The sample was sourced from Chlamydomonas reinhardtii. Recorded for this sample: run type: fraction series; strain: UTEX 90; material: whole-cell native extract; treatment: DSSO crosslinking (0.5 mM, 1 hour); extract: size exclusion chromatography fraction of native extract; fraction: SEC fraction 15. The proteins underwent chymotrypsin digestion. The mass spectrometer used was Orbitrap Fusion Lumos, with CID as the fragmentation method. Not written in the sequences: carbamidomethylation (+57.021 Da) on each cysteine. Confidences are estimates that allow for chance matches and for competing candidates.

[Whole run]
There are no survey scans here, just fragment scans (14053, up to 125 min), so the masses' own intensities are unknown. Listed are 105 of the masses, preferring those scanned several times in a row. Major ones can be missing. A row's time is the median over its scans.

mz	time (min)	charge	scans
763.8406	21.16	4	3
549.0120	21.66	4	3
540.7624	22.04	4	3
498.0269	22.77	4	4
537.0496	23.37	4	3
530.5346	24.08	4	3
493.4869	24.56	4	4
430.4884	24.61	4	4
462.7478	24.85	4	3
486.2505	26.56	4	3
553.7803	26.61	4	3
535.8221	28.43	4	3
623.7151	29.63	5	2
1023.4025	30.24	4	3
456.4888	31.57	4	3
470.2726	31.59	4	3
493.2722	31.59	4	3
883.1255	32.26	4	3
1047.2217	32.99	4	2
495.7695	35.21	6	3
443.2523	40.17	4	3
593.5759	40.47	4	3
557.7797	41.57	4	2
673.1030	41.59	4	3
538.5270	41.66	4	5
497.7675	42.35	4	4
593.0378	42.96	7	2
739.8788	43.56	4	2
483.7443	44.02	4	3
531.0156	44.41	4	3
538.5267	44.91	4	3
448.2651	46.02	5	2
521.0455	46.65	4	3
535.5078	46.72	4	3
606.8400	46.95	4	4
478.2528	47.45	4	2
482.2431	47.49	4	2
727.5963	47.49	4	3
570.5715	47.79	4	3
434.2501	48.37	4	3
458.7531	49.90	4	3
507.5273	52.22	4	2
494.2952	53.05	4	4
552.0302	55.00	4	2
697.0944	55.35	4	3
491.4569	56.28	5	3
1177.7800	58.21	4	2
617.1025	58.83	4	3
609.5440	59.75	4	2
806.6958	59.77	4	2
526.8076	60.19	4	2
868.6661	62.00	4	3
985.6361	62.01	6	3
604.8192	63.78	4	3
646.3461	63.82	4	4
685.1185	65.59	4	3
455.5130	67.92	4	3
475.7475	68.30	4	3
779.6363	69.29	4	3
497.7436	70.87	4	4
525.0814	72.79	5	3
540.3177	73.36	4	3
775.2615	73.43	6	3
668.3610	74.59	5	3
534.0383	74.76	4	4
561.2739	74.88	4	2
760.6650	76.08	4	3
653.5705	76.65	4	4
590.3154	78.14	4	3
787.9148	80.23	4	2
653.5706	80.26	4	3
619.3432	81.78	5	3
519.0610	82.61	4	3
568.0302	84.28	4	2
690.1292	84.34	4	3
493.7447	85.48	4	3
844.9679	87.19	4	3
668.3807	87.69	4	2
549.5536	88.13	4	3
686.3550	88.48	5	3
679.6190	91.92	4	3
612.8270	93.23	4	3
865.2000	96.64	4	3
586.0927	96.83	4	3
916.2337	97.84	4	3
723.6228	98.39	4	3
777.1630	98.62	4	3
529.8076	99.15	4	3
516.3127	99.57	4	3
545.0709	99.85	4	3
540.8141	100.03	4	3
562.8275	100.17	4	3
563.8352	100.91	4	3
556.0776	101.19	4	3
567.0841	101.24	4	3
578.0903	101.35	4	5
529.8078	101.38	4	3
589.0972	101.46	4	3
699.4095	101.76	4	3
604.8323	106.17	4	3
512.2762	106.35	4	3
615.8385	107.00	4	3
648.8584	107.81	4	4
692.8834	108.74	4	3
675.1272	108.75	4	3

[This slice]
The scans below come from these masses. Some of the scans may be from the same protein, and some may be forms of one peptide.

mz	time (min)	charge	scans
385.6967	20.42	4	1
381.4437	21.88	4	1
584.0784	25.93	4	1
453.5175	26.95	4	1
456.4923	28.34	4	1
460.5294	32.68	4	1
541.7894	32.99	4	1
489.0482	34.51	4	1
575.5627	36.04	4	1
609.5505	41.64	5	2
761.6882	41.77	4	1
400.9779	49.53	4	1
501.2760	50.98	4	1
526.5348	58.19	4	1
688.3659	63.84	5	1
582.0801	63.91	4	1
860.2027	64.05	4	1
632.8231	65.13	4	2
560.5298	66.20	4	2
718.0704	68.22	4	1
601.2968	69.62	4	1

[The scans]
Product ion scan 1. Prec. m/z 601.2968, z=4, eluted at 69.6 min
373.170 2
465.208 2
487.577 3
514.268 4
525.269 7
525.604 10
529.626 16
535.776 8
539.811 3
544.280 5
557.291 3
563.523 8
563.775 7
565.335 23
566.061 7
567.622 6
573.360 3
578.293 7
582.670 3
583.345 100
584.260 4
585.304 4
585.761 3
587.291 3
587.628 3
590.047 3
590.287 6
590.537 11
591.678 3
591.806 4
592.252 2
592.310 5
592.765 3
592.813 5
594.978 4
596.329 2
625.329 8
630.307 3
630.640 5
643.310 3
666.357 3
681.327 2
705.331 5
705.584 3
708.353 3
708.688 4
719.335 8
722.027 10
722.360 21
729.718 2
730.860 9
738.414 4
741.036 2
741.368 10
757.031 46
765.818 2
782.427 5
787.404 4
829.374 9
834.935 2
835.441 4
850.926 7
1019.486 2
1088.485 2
Match: YDRRVAAEVDGEVLGEEFKGY
Confidence in the match: highly likely, 90%
Protein: 40S ribosomal protein S6 (CHLRE_09g400650v5, A8J1G8)
Peak assignments:
ion	m/z
b19³⁺ isotope	722.36
b14³⁺ isotope	525.60
b19³⁺	722.03
b13²⁺	730.86
y7	829.37
b14³⁺	525.27
b15³⁺	544.28
b17³⁺ isotope	630.64
b14²⁺	787.40
y19³⁺	708.69
y4	514.27
b17³⁺	630.31
b16³⁺ isotope	587.63
b13³⁺	487.58
y5	643.31
b16³⁺	587.29
b12²⁺	681.33
b20³⁺	741.04

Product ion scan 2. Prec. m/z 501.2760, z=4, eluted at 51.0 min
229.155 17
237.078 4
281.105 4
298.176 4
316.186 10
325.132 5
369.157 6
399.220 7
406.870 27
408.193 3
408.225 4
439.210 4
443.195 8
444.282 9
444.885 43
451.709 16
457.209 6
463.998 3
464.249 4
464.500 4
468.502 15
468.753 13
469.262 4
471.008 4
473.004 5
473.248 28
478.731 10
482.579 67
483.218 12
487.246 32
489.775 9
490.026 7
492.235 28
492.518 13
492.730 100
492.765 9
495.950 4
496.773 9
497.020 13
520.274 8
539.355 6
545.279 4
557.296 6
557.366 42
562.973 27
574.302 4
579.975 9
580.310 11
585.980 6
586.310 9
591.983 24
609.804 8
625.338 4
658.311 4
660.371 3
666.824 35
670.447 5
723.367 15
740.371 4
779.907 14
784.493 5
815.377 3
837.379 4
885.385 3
Match: RGARRDETFENIIKSPL
Confidence in the match: highly likely, 90%
Protein: Phototropin (PHOT, Q8LPD9)
Peak assignments:
ion	m/z
b12³⁺	482.58
b11³⁺	444.89
y5	557.37
b11²⁺	666.82
b10³⁺	406.87
b14³⁺	562.97
b15³⁺	591.98
y2	229.16
b12²⁺	723.37
b13²⁺	779.91
precursor-NH3⁴⁺	497.02
y3	316.19
y4	444.28
precursor-H2O⁴⁺	496.77
b10²⁺	609.80
b13³⁺	520.27
y5-H2O	539.36
y7	784.49
y6	670.45
b11-NH3²⁺	658.31
b9²⁺	545.28
y3-H2O	298.18

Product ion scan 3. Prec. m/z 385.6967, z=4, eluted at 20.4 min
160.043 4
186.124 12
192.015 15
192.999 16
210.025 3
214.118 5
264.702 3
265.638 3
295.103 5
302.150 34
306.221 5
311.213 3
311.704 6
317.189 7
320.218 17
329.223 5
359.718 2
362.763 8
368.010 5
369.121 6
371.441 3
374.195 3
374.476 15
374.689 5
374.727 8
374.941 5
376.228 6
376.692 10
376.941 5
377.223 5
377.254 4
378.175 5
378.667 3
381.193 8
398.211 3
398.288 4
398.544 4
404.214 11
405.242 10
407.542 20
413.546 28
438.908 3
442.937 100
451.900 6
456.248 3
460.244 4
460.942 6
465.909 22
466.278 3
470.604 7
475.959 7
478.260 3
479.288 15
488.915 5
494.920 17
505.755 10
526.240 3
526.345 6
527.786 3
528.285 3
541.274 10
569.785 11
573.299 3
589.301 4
Match: GSRTGANEIKSHPW
Confidence in the match: almost certain, 99%
Protein: Phototropin (PHOT, Q8LPD9)
Peak assignments:
ion	m/z
y2	302.15
b12³⁺	413.55
y12³⁺	465.91
y13³⁺	494.92
y10²⁺	569.79
y9²⁺	541.27
y8²⁺	505.76
precursor-H2O⁴⁺	381.19
b8-H2O²⁺	378.18
internal IKSH	466.28
y4	526.24
b8-NH3²⁺	378.67
b6²⁺	265.64
y13⁴⁺	371.44

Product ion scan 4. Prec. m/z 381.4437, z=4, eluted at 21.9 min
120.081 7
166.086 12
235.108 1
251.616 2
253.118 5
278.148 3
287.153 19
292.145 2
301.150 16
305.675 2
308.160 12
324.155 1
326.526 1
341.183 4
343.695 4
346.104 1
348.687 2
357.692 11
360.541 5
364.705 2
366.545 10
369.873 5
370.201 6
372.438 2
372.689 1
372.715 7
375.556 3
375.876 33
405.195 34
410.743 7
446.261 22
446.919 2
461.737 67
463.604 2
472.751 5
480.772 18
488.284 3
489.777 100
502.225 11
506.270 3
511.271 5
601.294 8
Match: SREEVLGRNCRF
Confidence in the match: highly likely, 90%
Protein: Phototropin (PHOT, Q8LPD9)
Peak assignments:
ion	m/z
y7²⁺	461.74
y6²⁺	405.20
b5²⁺	301.15
y1	166.09
y7³⁺	308.16
b6²⁺	357.69
b4	502.23
b5	601.29
imm F	120.08
y8²⁺	511.27
y8³⁺	341.18
b5-H2O²⁺	292.15
b4²⁺	251.62
b6-H2O²⁺	348.69

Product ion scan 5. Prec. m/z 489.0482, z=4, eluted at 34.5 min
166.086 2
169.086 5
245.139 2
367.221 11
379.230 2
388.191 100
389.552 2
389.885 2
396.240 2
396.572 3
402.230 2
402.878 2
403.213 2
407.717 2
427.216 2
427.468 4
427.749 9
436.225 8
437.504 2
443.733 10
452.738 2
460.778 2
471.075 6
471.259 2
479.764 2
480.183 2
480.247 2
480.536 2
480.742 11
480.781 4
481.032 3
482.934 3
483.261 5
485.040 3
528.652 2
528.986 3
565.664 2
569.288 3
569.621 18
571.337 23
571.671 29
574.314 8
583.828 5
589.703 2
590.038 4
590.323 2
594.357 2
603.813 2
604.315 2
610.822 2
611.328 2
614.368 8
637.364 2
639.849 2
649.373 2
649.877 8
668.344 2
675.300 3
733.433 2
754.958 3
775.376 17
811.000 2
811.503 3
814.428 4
Match: IKQVRNSGVVKVQAIKW
Confidence in the match: about even, 45%
Protein: Flagellar associated protein (CHLRE_02g077800v5, A0A2K3E0C1), if the peptide is right
Peak assignments:
ion	m/z
y15³⁺ isotope	571.67
y15³⁺	571.34
b15²⁺ isotope	811.50
y14³⁺ isotope	528.99
y14³⁺	528.65
y16⁴⁺	460.78
b15²⁺	811.00

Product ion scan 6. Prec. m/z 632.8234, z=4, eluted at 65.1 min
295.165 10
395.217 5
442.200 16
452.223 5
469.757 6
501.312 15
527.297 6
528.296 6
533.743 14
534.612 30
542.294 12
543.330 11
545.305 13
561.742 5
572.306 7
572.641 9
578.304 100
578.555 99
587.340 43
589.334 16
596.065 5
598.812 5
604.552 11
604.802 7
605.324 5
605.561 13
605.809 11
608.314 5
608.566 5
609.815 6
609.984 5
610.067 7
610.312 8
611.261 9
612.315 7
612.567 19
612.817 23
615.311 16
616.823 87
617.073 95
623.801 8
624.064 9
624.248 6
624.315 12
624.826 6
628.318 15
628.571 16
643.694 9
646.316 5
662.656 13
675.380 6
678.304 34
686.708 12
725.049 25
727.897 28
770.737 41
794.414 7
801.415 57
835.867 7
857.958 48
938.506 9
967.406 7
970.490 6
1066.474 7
Match: M[+15.9949]AHDESGALRVGDFVRLDGTRPL
Confidence in the match: highly likely, 90%
Protein: Small ribosomal subunit protein uS17c (CHLRE_02g118950v5, A8JGS2)
Peak assignments:
ion	m/z
y21⁴⁺	578.30
y21⁴⁺ isotope	578.56
precursor-CH4SO⁴⁺ isotope	617.07
precursor-CH4SO⁴⁺	616.82
y10²⁺	587.34
y21³⁺	770.74
b13²⁺	678.30
y20³⁺	725.05
precursor-NH3⁴⁺	628.57
precursor-H2O⁴⁺	628.32
b10-H2O²⁺	533.74
b18³⁺	662.66
b17³⁺	624.32
y19³⁺	686.71
y5	543.33
y18³⁺	643.69
y22³⁺	794.41
b10-H2O	1066.47
y22⁴⁺	596.07

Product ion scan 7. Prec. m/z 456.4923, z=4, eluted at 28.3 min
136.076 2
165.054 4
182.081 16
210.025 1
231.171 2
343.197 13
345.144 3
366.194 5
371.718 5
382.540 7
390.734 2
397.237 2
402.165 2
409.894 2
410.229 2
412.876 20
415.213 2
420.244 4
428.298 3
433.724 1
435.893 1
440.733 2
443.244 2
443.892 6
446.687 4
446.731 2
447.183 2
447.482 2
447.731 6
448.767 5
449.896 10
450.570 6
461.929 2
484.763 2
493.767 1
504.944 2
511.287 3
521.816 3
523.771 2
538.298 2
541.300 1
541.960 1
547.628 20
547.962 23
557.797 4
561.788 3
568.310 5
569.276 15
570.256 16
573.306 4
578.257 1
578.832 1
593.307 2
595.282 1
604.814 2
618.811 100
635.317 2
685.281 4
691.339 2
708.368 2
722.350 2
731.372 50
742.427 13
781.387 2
Match: RKEAETAVTQLREQY isolated at M+1
Confidence in the match: highly likely, 90%
Protein: Uncharacterized protein (CHLRE_06g278255v5, A0A2K3DPC8)
Peak assignments:
ion	m/z
b14³⁺ isotope	547.96
b14³⁺	547.63
y1	182.08
b10²⁺	557.80
b8²⁺	443.24
b12³⁺	461.93
imm Y	136.08
y5-NH3	691.34
b11³⁺ isotope	410.23
b11³⁺	409.89
y5	708.37
y10²⁺	604.81
b13³⁺	504.94
b9-H2O²⁺	484.76
b9²⁺	493.77
y4-NH3	578.26
y4	595.28

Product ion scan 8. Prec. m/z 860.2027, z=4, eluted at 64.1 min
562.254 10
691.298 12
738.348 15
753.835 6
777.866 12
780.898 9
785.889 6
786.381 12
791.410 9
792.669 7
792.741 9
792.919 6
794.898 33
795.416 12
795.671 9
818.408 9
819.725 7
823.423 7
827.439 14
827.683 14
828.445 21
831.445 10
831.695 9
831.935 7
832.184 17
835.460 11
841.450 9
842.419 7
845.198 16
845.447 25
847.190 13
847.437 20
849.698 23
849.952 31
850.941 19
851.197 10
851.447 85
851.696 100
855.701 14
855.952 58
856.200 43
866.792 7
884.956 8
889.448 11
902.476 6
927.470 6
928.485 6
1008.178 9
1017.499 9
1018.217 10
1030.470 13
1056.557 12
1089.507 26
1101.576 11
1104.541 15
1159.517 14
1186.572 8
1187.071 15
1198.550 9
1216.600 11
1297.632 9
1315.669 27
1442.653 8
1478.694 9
Match: NRDVGAARSRISGLEGELAAQRASNAELERQL
Confidence in the match: about even, 60%
Protein: Uncharacterized protein (CHLRE_06g278255v5, A0A2K3DPC8), if the peptide is right
Peak assignments:
ion	m/z
precursor-NH3⁴⁺	855.95
precursor-NH3⁴⁺ isotope	856.20
precursor-H2O⁴⁺	855.70
y30³⁺	1056.56
y15²⁺	835.46
y29³⁺	1018.22
b29³⁺	1008.18
y31⁴⁺	831.70
y7-NH3	841.45
b17²⁺	884.96
y24³⁺	866.79
b8-NH3	823.42
y30⁴⁺	792.67
y30⁴⁺ isotope	792.92
b9	927.47
y17²⁺	928.49

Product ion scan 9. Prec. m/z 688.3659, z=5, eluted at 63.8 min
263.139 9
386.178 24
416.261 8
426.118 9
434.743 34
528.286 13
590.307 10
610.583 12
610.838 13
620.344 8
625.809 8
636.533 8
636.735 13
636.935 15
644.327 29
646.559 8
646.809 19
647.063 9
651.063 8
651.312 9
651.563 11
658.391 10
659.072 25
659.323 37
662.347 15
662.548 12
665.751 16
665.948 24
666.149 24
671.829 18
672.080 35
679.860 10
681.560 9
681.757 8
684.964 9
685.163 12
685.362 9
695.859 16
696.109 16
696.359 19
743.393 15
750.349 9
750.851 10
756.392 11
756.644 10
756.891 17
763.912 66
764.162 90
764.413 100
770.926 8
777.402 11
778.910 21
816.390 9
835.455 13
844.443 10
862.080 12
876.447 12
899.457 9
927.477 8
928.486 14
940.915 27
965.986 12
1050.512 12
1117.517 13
Match: NRDVGAARSRISGLEGELAAQRASNAELERQL
Confidence in the match: highly likely, 90%
Protein: Uncharacterized protein (CHLRE_06g278255v5, A0A2K3DPC8)
Peak assignments:
ion	m/z
b3	386.18
y14²⁺	778.91
y13²⁺	743.39
y18³⁺	662.35
y17²⁺	928.49
b15³⁺	528.29
y15²⁺	835.46
precursor-NH3⁵⁺ isotope	685.16
b17-NH3²⁺	876.45
y5	658.39
b17³⁺	590.31
precursor-NH3⁵⁺ 2nd isotope	685.36
precursor-NH3⁵⁺	684.96
y3	416.26
b9	927.48

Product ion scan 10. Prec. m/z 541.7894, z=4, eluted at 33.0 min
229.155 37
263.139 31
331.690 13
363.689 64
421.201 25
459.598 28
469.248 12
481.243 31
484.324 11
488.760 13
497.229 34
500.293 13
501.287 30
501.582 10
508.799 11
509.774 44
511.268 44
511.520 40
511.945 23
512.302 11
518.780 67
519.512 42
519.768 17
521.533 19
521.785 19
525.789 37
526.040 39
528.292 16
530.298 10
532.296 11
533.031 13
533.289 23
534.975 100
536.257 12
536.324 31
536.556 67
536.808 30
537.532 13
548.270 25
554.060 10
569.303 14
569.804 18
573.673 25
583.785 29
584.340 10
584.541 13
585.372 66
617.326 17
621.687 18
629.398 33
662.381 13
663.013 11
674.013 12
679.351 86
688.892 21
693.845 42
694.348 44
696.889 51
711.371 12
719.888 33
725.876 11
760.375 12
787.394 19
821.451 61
Match: KWVQATGKVPIDDM[+15.9949]RRTF
Confidence in the match: highly likely, 90%
Protein: Phosphoribosylformylglycinamidine cyclo-ligase (CHLRE_07g318750v5, A8I6R4)
Peak assignments:
ion	m/z
y17³⁺	679.35
y5²⁺	363.69
precursor-CH4SO⁴⁺ isotope	526.04
precursor-CH4SO⁴⁺	525.79
b13²⁺	719.89
y9²⁺	583.79
y6²⁺	421.20
y16³⁺	617.33
b12²⁺	662.38
precursor-NH3⁴⁺	537.53
y5-CH4SO²⁺	331.69
b13-NH3²⁺	711.37
y12²⁺	725.88

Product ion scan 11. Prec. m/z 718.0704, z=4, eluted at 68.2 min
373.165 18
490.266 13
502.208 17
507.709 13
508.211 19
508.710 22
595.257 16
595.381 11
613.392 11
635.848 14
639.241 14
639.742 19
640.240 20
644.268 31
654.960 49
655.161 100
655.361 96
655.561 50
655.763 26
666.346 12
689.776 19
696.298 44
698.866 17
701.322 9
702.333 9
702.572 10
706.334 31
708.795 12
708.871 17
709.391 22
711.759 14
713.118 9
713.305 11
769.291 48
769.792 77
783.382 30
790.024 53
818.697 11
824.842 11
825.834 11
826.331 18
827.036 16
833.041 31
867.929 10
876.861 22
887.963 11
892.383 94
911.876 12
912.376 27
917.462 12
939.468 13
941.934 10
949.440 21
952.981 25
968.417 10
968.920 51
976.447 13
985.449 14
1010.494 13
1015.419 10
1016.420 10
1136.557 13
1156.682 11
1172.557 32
Match: WWEPAIGVM[+15.9949]PDGNPCHAHPERAYY
Confidence in the match: highly likely, 90%
Protein: Uncharacterized protein (CHLRE_03g203569v5, A0A2K3DZN6)
Peak assignments:
ion	m/z
y15²⁺	892.38
y21³⁺	790.02
y18³⁺	696.30
y16³⁺	644.27
y22³⁺	833.04
b6	783.38
b2	373.17
b3	502.21
y15³⁺	595.26
b8	939.47
b21³⁺	818.70
y5	701.32

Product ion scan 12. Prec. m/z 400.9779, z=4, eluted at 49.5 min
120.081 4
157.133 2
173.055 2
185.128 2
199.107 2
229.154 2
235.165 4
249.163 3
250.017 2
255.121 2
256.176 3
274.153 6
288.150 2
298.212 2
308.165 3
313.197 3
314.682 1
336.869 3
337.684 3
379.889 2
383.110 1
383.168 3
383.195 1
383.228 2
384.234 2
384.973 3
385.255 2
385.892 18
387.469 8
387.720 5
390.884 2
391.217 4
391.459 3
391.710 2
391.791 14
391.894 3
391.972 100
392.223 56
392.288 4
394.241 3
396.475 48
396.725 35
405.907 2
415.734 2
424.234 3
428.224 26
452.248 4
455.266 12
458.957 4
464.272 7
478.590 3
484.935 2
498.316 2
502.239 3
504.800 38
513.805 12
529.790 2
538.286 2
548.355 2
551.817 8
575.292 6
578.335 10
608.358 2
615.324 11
Match: RVGDFVRLDGTRPL
Confidence in the match: almost certain, 99%
Protein: Small ribosomal subunit protein uS17c (CHLRE_02g118950v5, A8JGS2)
Peak assignments:
ion	m/z
precursor-H2O⁴⁺	396.48
y9-H2O²⁺	504.80
precursor-H2O⁴⁺ isotope	396.73
b4	428.22
y8-H2O²⁺	455.27
y9²⁺	513.81
y10-H2O²⁺	578.34
y8²⁺	464.27
b5	575.29
b2-NH3²⁺	120.08
b3	313.20
b6²⁺	337.68
y10³⁺	391.89
b2	256.18
y2	229.15
b7²⁺	415.73
b9²⁺	529.79
y3	385.26
b5²⁺	288.15
internal GD	173.06

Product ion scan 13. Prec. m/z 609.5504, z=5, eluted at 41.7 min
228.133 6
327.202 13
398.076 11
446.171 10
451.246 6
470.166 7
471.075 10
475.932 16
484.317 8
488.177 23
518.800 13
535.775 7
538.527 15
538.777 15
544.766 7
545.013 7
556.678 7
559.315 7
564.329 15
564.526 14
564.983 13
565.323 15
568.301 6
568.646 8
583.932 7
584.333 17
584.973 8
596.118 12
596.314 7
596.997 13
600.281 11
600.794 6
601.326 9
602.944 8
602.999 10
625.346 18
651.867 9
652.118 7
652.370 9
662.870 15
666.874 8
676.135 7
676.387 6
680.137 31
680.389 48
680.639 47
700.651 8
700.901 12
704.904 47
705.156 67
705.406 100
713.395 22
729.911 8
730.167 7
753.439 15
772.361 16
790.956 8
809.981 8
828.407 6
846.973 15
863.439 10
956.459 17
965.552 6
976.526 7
Match: NLVIVKKGEQELPGLTDEEKPRIRGPK
Confidence in the match: about even, 60%
Protein: 40S ribosomal protein S6 (CHLRE_09g400650v5, A8J1G8), if the peptide is right
Peak assignments:
ion	m/z
y12²⁺	713.40
y12³⁺	475.93
y11²⁺	662.87
b14²⁺	753.44
y15²⁺	846.97
b3	327.20
y15³⁺	564.98
b15²⁺	809.98
b2	228.13

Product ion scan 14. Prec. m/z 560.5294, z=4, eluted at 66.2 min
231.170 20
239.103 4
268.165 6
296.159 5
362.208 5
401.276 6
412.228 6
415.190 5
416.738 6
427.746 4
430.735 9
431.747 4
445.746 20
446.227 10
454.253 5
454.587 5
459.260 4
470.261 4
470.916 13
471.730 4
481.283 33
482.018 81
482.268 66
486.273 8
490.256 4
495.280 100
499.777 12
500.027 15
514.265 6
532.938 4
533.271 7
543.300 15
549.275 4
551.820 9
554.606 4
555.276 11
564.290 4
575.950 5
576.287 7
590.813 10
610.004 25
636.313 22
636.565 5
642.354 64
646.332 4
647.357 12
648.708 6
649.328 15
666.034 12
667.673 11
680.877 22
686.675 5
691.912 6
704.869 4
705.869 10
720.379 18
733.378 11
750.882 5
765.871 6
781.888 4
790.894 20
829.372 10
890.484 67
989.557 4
Relative to scan 1, this peptide measures about 163.07 Da lighter. Shared peaks include that scan's y4 and y7. Moved by the same mass, divided by the ion's charge: scan 1's b13²⁺ to 649.33 (b12²⁺ here), b14²⁺ to 705.87 (b13²⁺ here), b14³⁺ to 470.92 (b13³⁺ here), b16³⁺ to 532.94 (b15³⁺ here), b17³⁺ to 575.95 (b16³⁺ here).
Match: DRRVAAEVDGEVLGEEFKGY
Confidence in the match: highly likely, 90%
Protein: 40S ribosomal protein S6 (CHLRE_09g400650v5, A8J1G8)
Peak assignments:
ion	m/z
b12²⁺	649.33
b13³⁺	470.92
b18³⁺	667.67
b13²⁺	705.87
y7	829.37
b16³⁺ isotope	576.29
b15³⁺ isotope	533.27
y4	514.27
b19³⁺	686.68
b16³⁺	575.95
y7²⁺	415.19
y2	239.10
y8²⁺	471.73
b15³⁺	532.94

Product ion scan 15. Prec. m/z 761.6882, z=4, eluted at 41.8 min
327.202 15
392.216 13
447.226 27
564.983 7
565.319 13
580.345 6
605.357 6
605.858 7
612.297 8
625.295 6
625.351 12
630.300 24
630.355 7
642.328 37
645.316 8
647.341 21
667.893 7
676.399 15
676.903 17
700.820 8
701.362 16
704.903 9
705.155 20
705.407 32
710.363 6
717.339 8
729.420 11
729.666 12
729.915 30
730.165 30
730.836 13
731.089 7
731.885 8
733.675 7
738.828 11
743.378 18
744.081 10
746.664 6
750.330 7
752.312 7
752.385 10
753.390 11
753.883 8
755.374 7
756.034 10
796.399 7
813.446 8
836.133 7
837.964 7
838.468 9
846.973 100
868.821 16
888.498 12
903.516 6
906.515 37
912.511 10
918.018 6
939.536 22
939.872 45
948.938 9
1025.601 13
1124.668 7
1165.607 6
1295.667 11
Match: NLVIVKKGEQELPGLTDEEKPRIRGPK
Confidence in the match: about even, 60%
Protein: 40S ribosomal protein S6 (CHLRE_09g400650v5, A8J1G8), if the peptide is right
Peak assignments:
ion	m/z
y15²⁺	846.97
y25³⁺ isotope	939.87
y24³⁺	906.52
y25⁴⁺ 2nd isotope	705.41
y25³⁺	939.54
y25⁴⁺ isotope	705.16
b12²⁺ isotope	676.90
y23³⁺	868.82
b12²⁺	676.40
b3	327.20
y15³⁺ isotope	565.32
y15-NH3²⁺	838.47
y25⁴⁺	704.90
y15-H2O²⁺	837.96
y15³⁺	564.98
y10²⁺ isotope	605.86
b12-NH3²⁺	667.89
y16²⁺	903.52
y10²⁺	605.36
b17²⁺	918.02

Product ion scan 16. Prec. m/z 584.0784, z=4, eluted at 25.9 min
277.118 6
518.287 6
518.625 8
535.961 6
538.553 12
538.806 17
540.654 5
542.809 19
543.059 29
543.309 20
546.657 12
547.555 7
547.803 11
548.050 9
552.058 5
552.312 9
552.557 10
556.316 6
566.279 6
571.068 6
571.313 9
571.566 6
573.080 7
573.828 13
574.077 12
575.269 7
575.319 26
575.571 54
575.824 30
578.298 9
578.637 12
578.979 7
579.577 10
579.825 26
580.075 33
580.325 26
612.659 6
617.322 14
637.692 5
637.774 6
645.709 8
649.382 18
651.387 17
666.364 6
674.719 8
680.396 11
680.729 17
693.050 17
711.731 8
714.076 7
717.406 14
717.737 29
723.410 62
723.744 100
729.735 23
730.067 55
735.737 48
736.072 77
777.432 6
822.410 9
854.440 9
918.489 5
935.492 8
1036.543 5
Match: KQLKKGANEATKTLNRGISEF
Confidence in the match: almost certain, 99%
Protein: Ribosomal protein eL8/eL30/eS12/Gadd45 domain-containing protein (CHLRE_06g249250v5, A0A2K3DLU5)
Peak assignments:
ion	m/z
b20³⁺ isotope	723.74
y20³⁺ isotope	736.07
b20³⁺	723.41
y20³⁺	735.74
precursor-NH3⁴⁺ isotope	580.08
precursor-NH3⁴⁺ 2nd isotope	580.33
precursor-NH3⁴⁺	579.83
b12²⁺	649.38
b18³⁺	651.39
y19³⁺	693.05
b19³⁺ isotope	680.73
b19³⁺	680.40
precursor-H2O⁴⁺	579.58
y20⁴⁺ 2nd isotope	552.56
y7	822.41
y20⁴⁺ isotope	552.31
y16²⁺	854.44
y8	935.49
y2-H2O	277.12
y17³⁺	612.66
y20⁴⁺	552.06
y9	1036.54
y17²⁺	918.49

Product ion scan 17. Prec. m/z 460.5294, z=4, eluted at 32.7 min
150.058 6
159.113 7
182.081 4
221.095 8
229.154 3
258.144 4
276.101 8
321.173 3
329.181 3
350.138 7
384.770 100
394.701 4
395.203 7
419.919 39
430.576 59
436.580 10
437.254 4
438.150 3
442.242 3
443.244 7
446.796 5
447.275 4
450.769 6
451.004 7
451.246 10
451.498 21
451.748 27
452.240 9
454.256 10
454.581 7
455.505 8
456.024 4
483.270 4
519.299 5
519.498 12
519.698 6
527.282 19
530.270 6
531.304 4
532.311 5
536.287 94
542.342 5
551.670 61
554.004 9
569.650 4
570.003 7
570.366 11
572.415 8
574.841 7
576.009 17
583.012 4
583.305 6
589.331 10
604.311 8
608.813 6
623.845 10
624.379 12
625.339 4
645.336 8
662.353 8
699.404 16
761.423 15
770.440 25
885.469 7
Match: SVTKKPDLSDPVLKAKL
Confidence in the match: highly likely, 90%
Protein: Cytochrome b6-f complex subunit 4 (petD, P23230)
Peak assignments:
ion	m/z
y7²⁺	384.77
b10²⁺	536.29
y15³⁺	551.67
b10-H2O²⁺	527.28
y5	572.42
a2	159.11
b16³⁺	570.00
y10²⁺	542.34
precursor-H2O⁴⁺	456.02
b12-H2O²⁺	625.34

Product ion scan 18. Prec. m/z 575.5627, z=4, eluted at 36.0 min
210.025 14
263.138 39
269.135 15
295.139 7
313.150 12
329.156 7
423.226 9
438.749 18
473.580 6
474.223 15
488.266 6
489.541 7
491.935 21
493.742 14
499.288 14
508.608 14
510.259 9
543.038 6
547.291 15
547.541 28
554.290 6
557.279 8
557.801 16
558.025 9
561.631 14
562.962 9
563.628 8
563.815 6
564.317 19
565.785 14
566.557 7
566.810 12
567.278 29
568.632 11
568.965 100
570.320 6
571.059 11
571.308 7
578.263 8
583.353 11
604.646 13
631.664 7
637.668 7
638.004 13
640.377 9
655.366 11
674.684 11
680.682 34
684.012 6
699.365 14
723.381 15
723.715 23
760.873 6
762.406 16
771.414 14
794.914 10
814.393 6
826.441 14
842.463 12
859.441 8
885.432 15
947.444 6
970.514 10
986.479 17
Match: RIIAEGADGKRLASEDEVEKL
Confidence in the match: highly likely, 90%
Protein: DnaJ homolog subfamily C member 2 (CHLRE_01g003376v5, Q6JX09)
Peak assignments:
ion	m/z
b19³⁺	680.68
b20³⁺ isotope	723.72
y13³⁺	491.94
b20³⁺	723.38
b8	826.44
b16³⁺	561.63
b17³⁺	604.65
b18³⁺ isotope	638.00
b5	583.35
precursor-H2O⁴⁺	571.06
y14²⁺	794.91
b6	640.38
b18³⁺	637.67
precursor-NH3⁴⁺	571.31

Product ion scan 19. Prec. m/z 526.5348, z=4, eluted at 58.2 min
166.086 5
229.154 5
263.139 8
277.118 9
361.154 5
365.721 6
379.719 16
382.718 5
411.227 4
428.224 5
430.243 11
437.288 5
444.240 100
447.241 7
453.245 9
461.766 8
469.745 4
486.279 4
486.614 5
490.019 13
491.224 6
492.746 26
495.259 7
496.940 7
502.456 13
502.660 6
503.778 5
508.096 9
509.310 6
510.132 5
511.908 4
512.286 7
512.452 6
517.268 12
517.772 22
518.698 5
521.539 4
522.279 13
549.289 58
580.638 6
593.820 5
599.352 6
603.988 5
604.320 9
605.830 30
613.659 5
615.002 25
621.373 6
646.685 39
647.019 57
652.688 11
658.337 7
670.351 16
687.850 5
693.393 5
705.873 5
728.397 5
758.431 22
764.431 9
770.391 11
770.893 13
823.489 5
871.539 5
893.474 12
Match: RREAAAAEELIEAEKAAKF
Confidence in the match: almost certain, 99%
Protein: Uncharacterized protein (CHLRE_06g278255v5, A0A2K3DPC8)
Peak assignments:
ion	m/z
b10²⁺	549.29
b18³⁺ isotope	647.02
b18³⁺	646.69
b11²⁺	605.83
b9²⁺	492.75
b12²⁺	670.35
precursor-NH3⁴⁺	522.28
b14²⁺ isotope	770.89
y8	893.47
b14²⁺	770.39
y7	764.43
b17³⁺ isotope	604.32
y8²⁺	447.24
y1	166.09
y7²⁺	382.72
b17³⁺	603.99
b13²⁺	705.87
b8²⁺	428.22
y6	693.39
y9²⁺	503.78

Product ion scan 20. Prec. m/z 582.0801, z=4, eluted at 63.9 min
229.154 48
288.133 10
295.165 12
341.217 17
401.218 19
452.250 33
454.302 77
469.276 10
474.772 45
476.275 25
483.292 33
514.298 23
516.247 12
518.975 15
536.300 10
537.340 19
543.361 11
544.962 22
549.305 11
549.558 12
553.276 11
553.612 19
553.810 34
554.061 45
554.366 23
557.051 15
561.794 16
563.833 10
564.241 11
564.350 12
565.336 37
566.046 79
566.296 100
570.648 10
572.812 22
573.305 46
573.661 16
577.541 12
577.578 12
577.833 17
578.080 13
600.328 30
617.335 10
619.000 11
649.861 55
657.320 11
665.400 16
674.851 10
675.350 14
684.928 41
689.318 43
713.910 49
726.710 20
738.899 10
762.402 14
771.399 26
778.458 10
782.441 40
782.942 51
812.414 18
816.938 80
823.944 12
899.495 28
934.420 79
Match: ASEREVVKKVGRDAQEALARL
Confidence in the match: highly likely, 90%
Protein: Uncharacterized protein (CHLRE_06g278255v5, A0A2K3DPC8)
Peak assignments:
ion	m/z
y12²⁺	649.86
y13²⁺	713.91
y11²⁺	600.33
b8	899.50
b7	771.40
y13³⁺	476.28
b9²⁺	514.30
precursor-H2O⁴⁺ isotope	577.83
y14³⁺	518.98
precursor-H2O⁴⁺ 2nd isotope	578.08
precursor-H2O⁴⁺	577.58
y5	543.36
b10²⁺	563.83

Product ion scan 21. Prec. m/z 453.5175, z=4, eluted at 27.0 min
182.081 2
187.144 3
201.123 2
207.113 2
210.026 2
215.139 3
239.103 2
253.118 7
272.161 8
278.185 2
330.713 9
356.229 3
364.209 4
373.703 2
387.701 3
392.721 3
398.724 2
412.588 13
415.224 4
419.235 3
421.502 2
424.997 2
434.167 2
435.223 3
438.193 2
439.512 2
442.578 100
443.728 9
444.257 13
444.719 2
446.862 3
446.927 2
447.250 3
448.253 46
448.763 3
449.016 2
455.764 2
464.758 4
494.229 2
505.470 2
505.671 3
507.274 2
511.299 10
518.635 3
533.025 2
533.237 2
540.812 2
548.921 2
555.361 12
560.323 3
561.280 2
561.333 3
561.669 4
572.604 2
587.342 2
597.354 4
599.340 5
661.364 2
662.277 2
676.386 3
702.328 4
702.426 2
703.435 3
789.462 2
Match: GAKGPRGTAPKSFPRVAL isolated at M+1
Confidence in the match: highly likely, 90%
Protein: Phototropin (PHOT, Q8LPD9)
Peak assignments:
ion	m/z
y5	555.36
b11²⁺	511.30
y16³⁺ isotope	561.67
y16³⁺	561.33
b17³⁺	560.32
y15³⁺	518.64
y6 isotope	703.44
b13³⁺	419.24
precursor-H2O⁴⁺	448.76
b10²⁺	447.25
b9²⁺	398.72
y7	789.46
precursor-H2O⁴⁺ isotope	449.02
y5²⁺	278.19
y6	702.43

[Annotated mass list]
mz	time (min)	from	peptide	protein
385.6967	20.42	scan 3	GSRTGANEIKSHPW	PHOT
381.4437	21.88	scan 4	SREEVLGRNCRF	PHOT
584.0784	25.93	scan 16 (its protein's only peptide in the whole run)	KQLKKGANEATKTLNRGISEF	Ribosomal protein eL8/eL30/eS12/Gadd45 domain-containing protein (A0A2K3DLU5) (rests on one peptide)
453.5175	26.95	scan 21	GAKGPRGTAPKSFPRVAL isolated at M+1	PHOT
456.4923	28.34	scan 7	RKEAETAVTQLREQY isolated at M+1	Uncharacterized protein (A0A2K3DPC8)
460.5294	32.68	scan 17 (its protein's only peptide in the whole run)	SVTKKPDLSDPVLKAKL	petD (rests on one peptide)
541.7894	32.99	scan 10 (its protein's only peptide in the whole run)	KWVQATGKVPIDDM[+15.9949]RRTF	Phosphoribosylformylglycinamidine cyclo-ligase (A8I6R4) (rests on one peptide)
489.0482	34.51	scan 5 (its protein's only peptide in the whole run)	IKQVRNSGVVKVQAIKW (only a guess)	Flagellar associated protein (A0A2K3E0C1), if the peptide is right (rests on one peptide)
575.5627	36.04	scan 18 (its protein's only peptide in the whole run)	RIIAEGADGKRLASEDEVEKL	DnaJ homolog subfamily C member 2 (Q6JX09) (rests on one peptide)
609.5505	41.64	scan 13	NLVIVKKGEQELPGLTDEEKPRIRGPK (uncertain)	40S ribosomal protein S6 (A8J1G8), if the peptide is right
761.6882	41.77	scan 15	NLVIVKKGEQELPGLTDEEKPRIRGPK (uncertain)	40S ribosomal protein S6 (A8J1G8), if the peptide is right
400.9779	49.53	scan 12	RVGDFVRLDGTRPL	Small ribosomal subunit protein uS17c (A8JGS2)
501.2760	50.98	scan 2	RGARRDETFENIIKSPL	PHOT
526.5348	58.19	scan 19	RREAAAAEELIEAEKAAKF	Uncharacterized protein (A0A2K3DPC8)
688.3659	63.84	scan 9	NRDVGAARSRISGLEGELAAQRASNAELERQL	Uncharacterized protein (A0A2K3DPC8)
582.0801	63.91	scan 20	ASEREVVKKVGRDAQEALARL	Uncharacterized protein (A0A2K3DPC8)
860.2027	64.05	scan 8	NRDVGAARSRISGLEGELAAQRASNAELERQL (uncertain)	Uncharacterized protein (A0A2K3DPC8), if the peptide is right
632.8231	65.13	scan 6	M[+15.9949]AHDESGALRVGDFVRLDGTRPL	Small ribosomal subunit protein uS17c (A8JGS2)
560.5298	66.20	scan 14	DRRVAAEVDGEVLGEEFKGY	40S ribosomal protein S6 (A8J1G8)
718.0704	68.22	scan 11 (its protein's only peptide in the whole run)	WWEPAIGVM[+15.9949]PDGNPCHAHPERAYY	Uncharacterized protein (A0A2K3DZN6) (rests on one peptide)
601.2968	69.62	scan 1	YDRRVAAEVDGEVLGEEFKGY	40S ribosomal protein S6 (A8J1G8)

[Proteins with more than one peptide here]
- Scans 1 and 14: 2 peptides of 40S ribosomal protein S6 (CHLRE_09g400650v5, A8J1G8). These scans cover residues 28-48 of its 248 residues. Scans 13 and 15 may belong here too.
- Scans 2, 3, 4 and 21: 4 peptides of Phototropin (PHOT, Q8LPD9). These scans cover residues 185-202, 241-252, 653-669 and 698-711 of its 749 residues.
- Scans 6 and 12: 2 peptides of Small ribosomal subunit protein uS17c (CHLRE_02g118950v5, A8JGS2). These scans cover residues 67-89 of its 105 residues.
- Scans 7, 9, 19 and 20: 4 peptides of Uncharacterized protein (CHLRE_06g278255v5, A0A2K3DPC8). These scans cover residues 373-391, 412-432, 745-776 and 865-879 of its 1033 residues. Scan 8 may belong here too.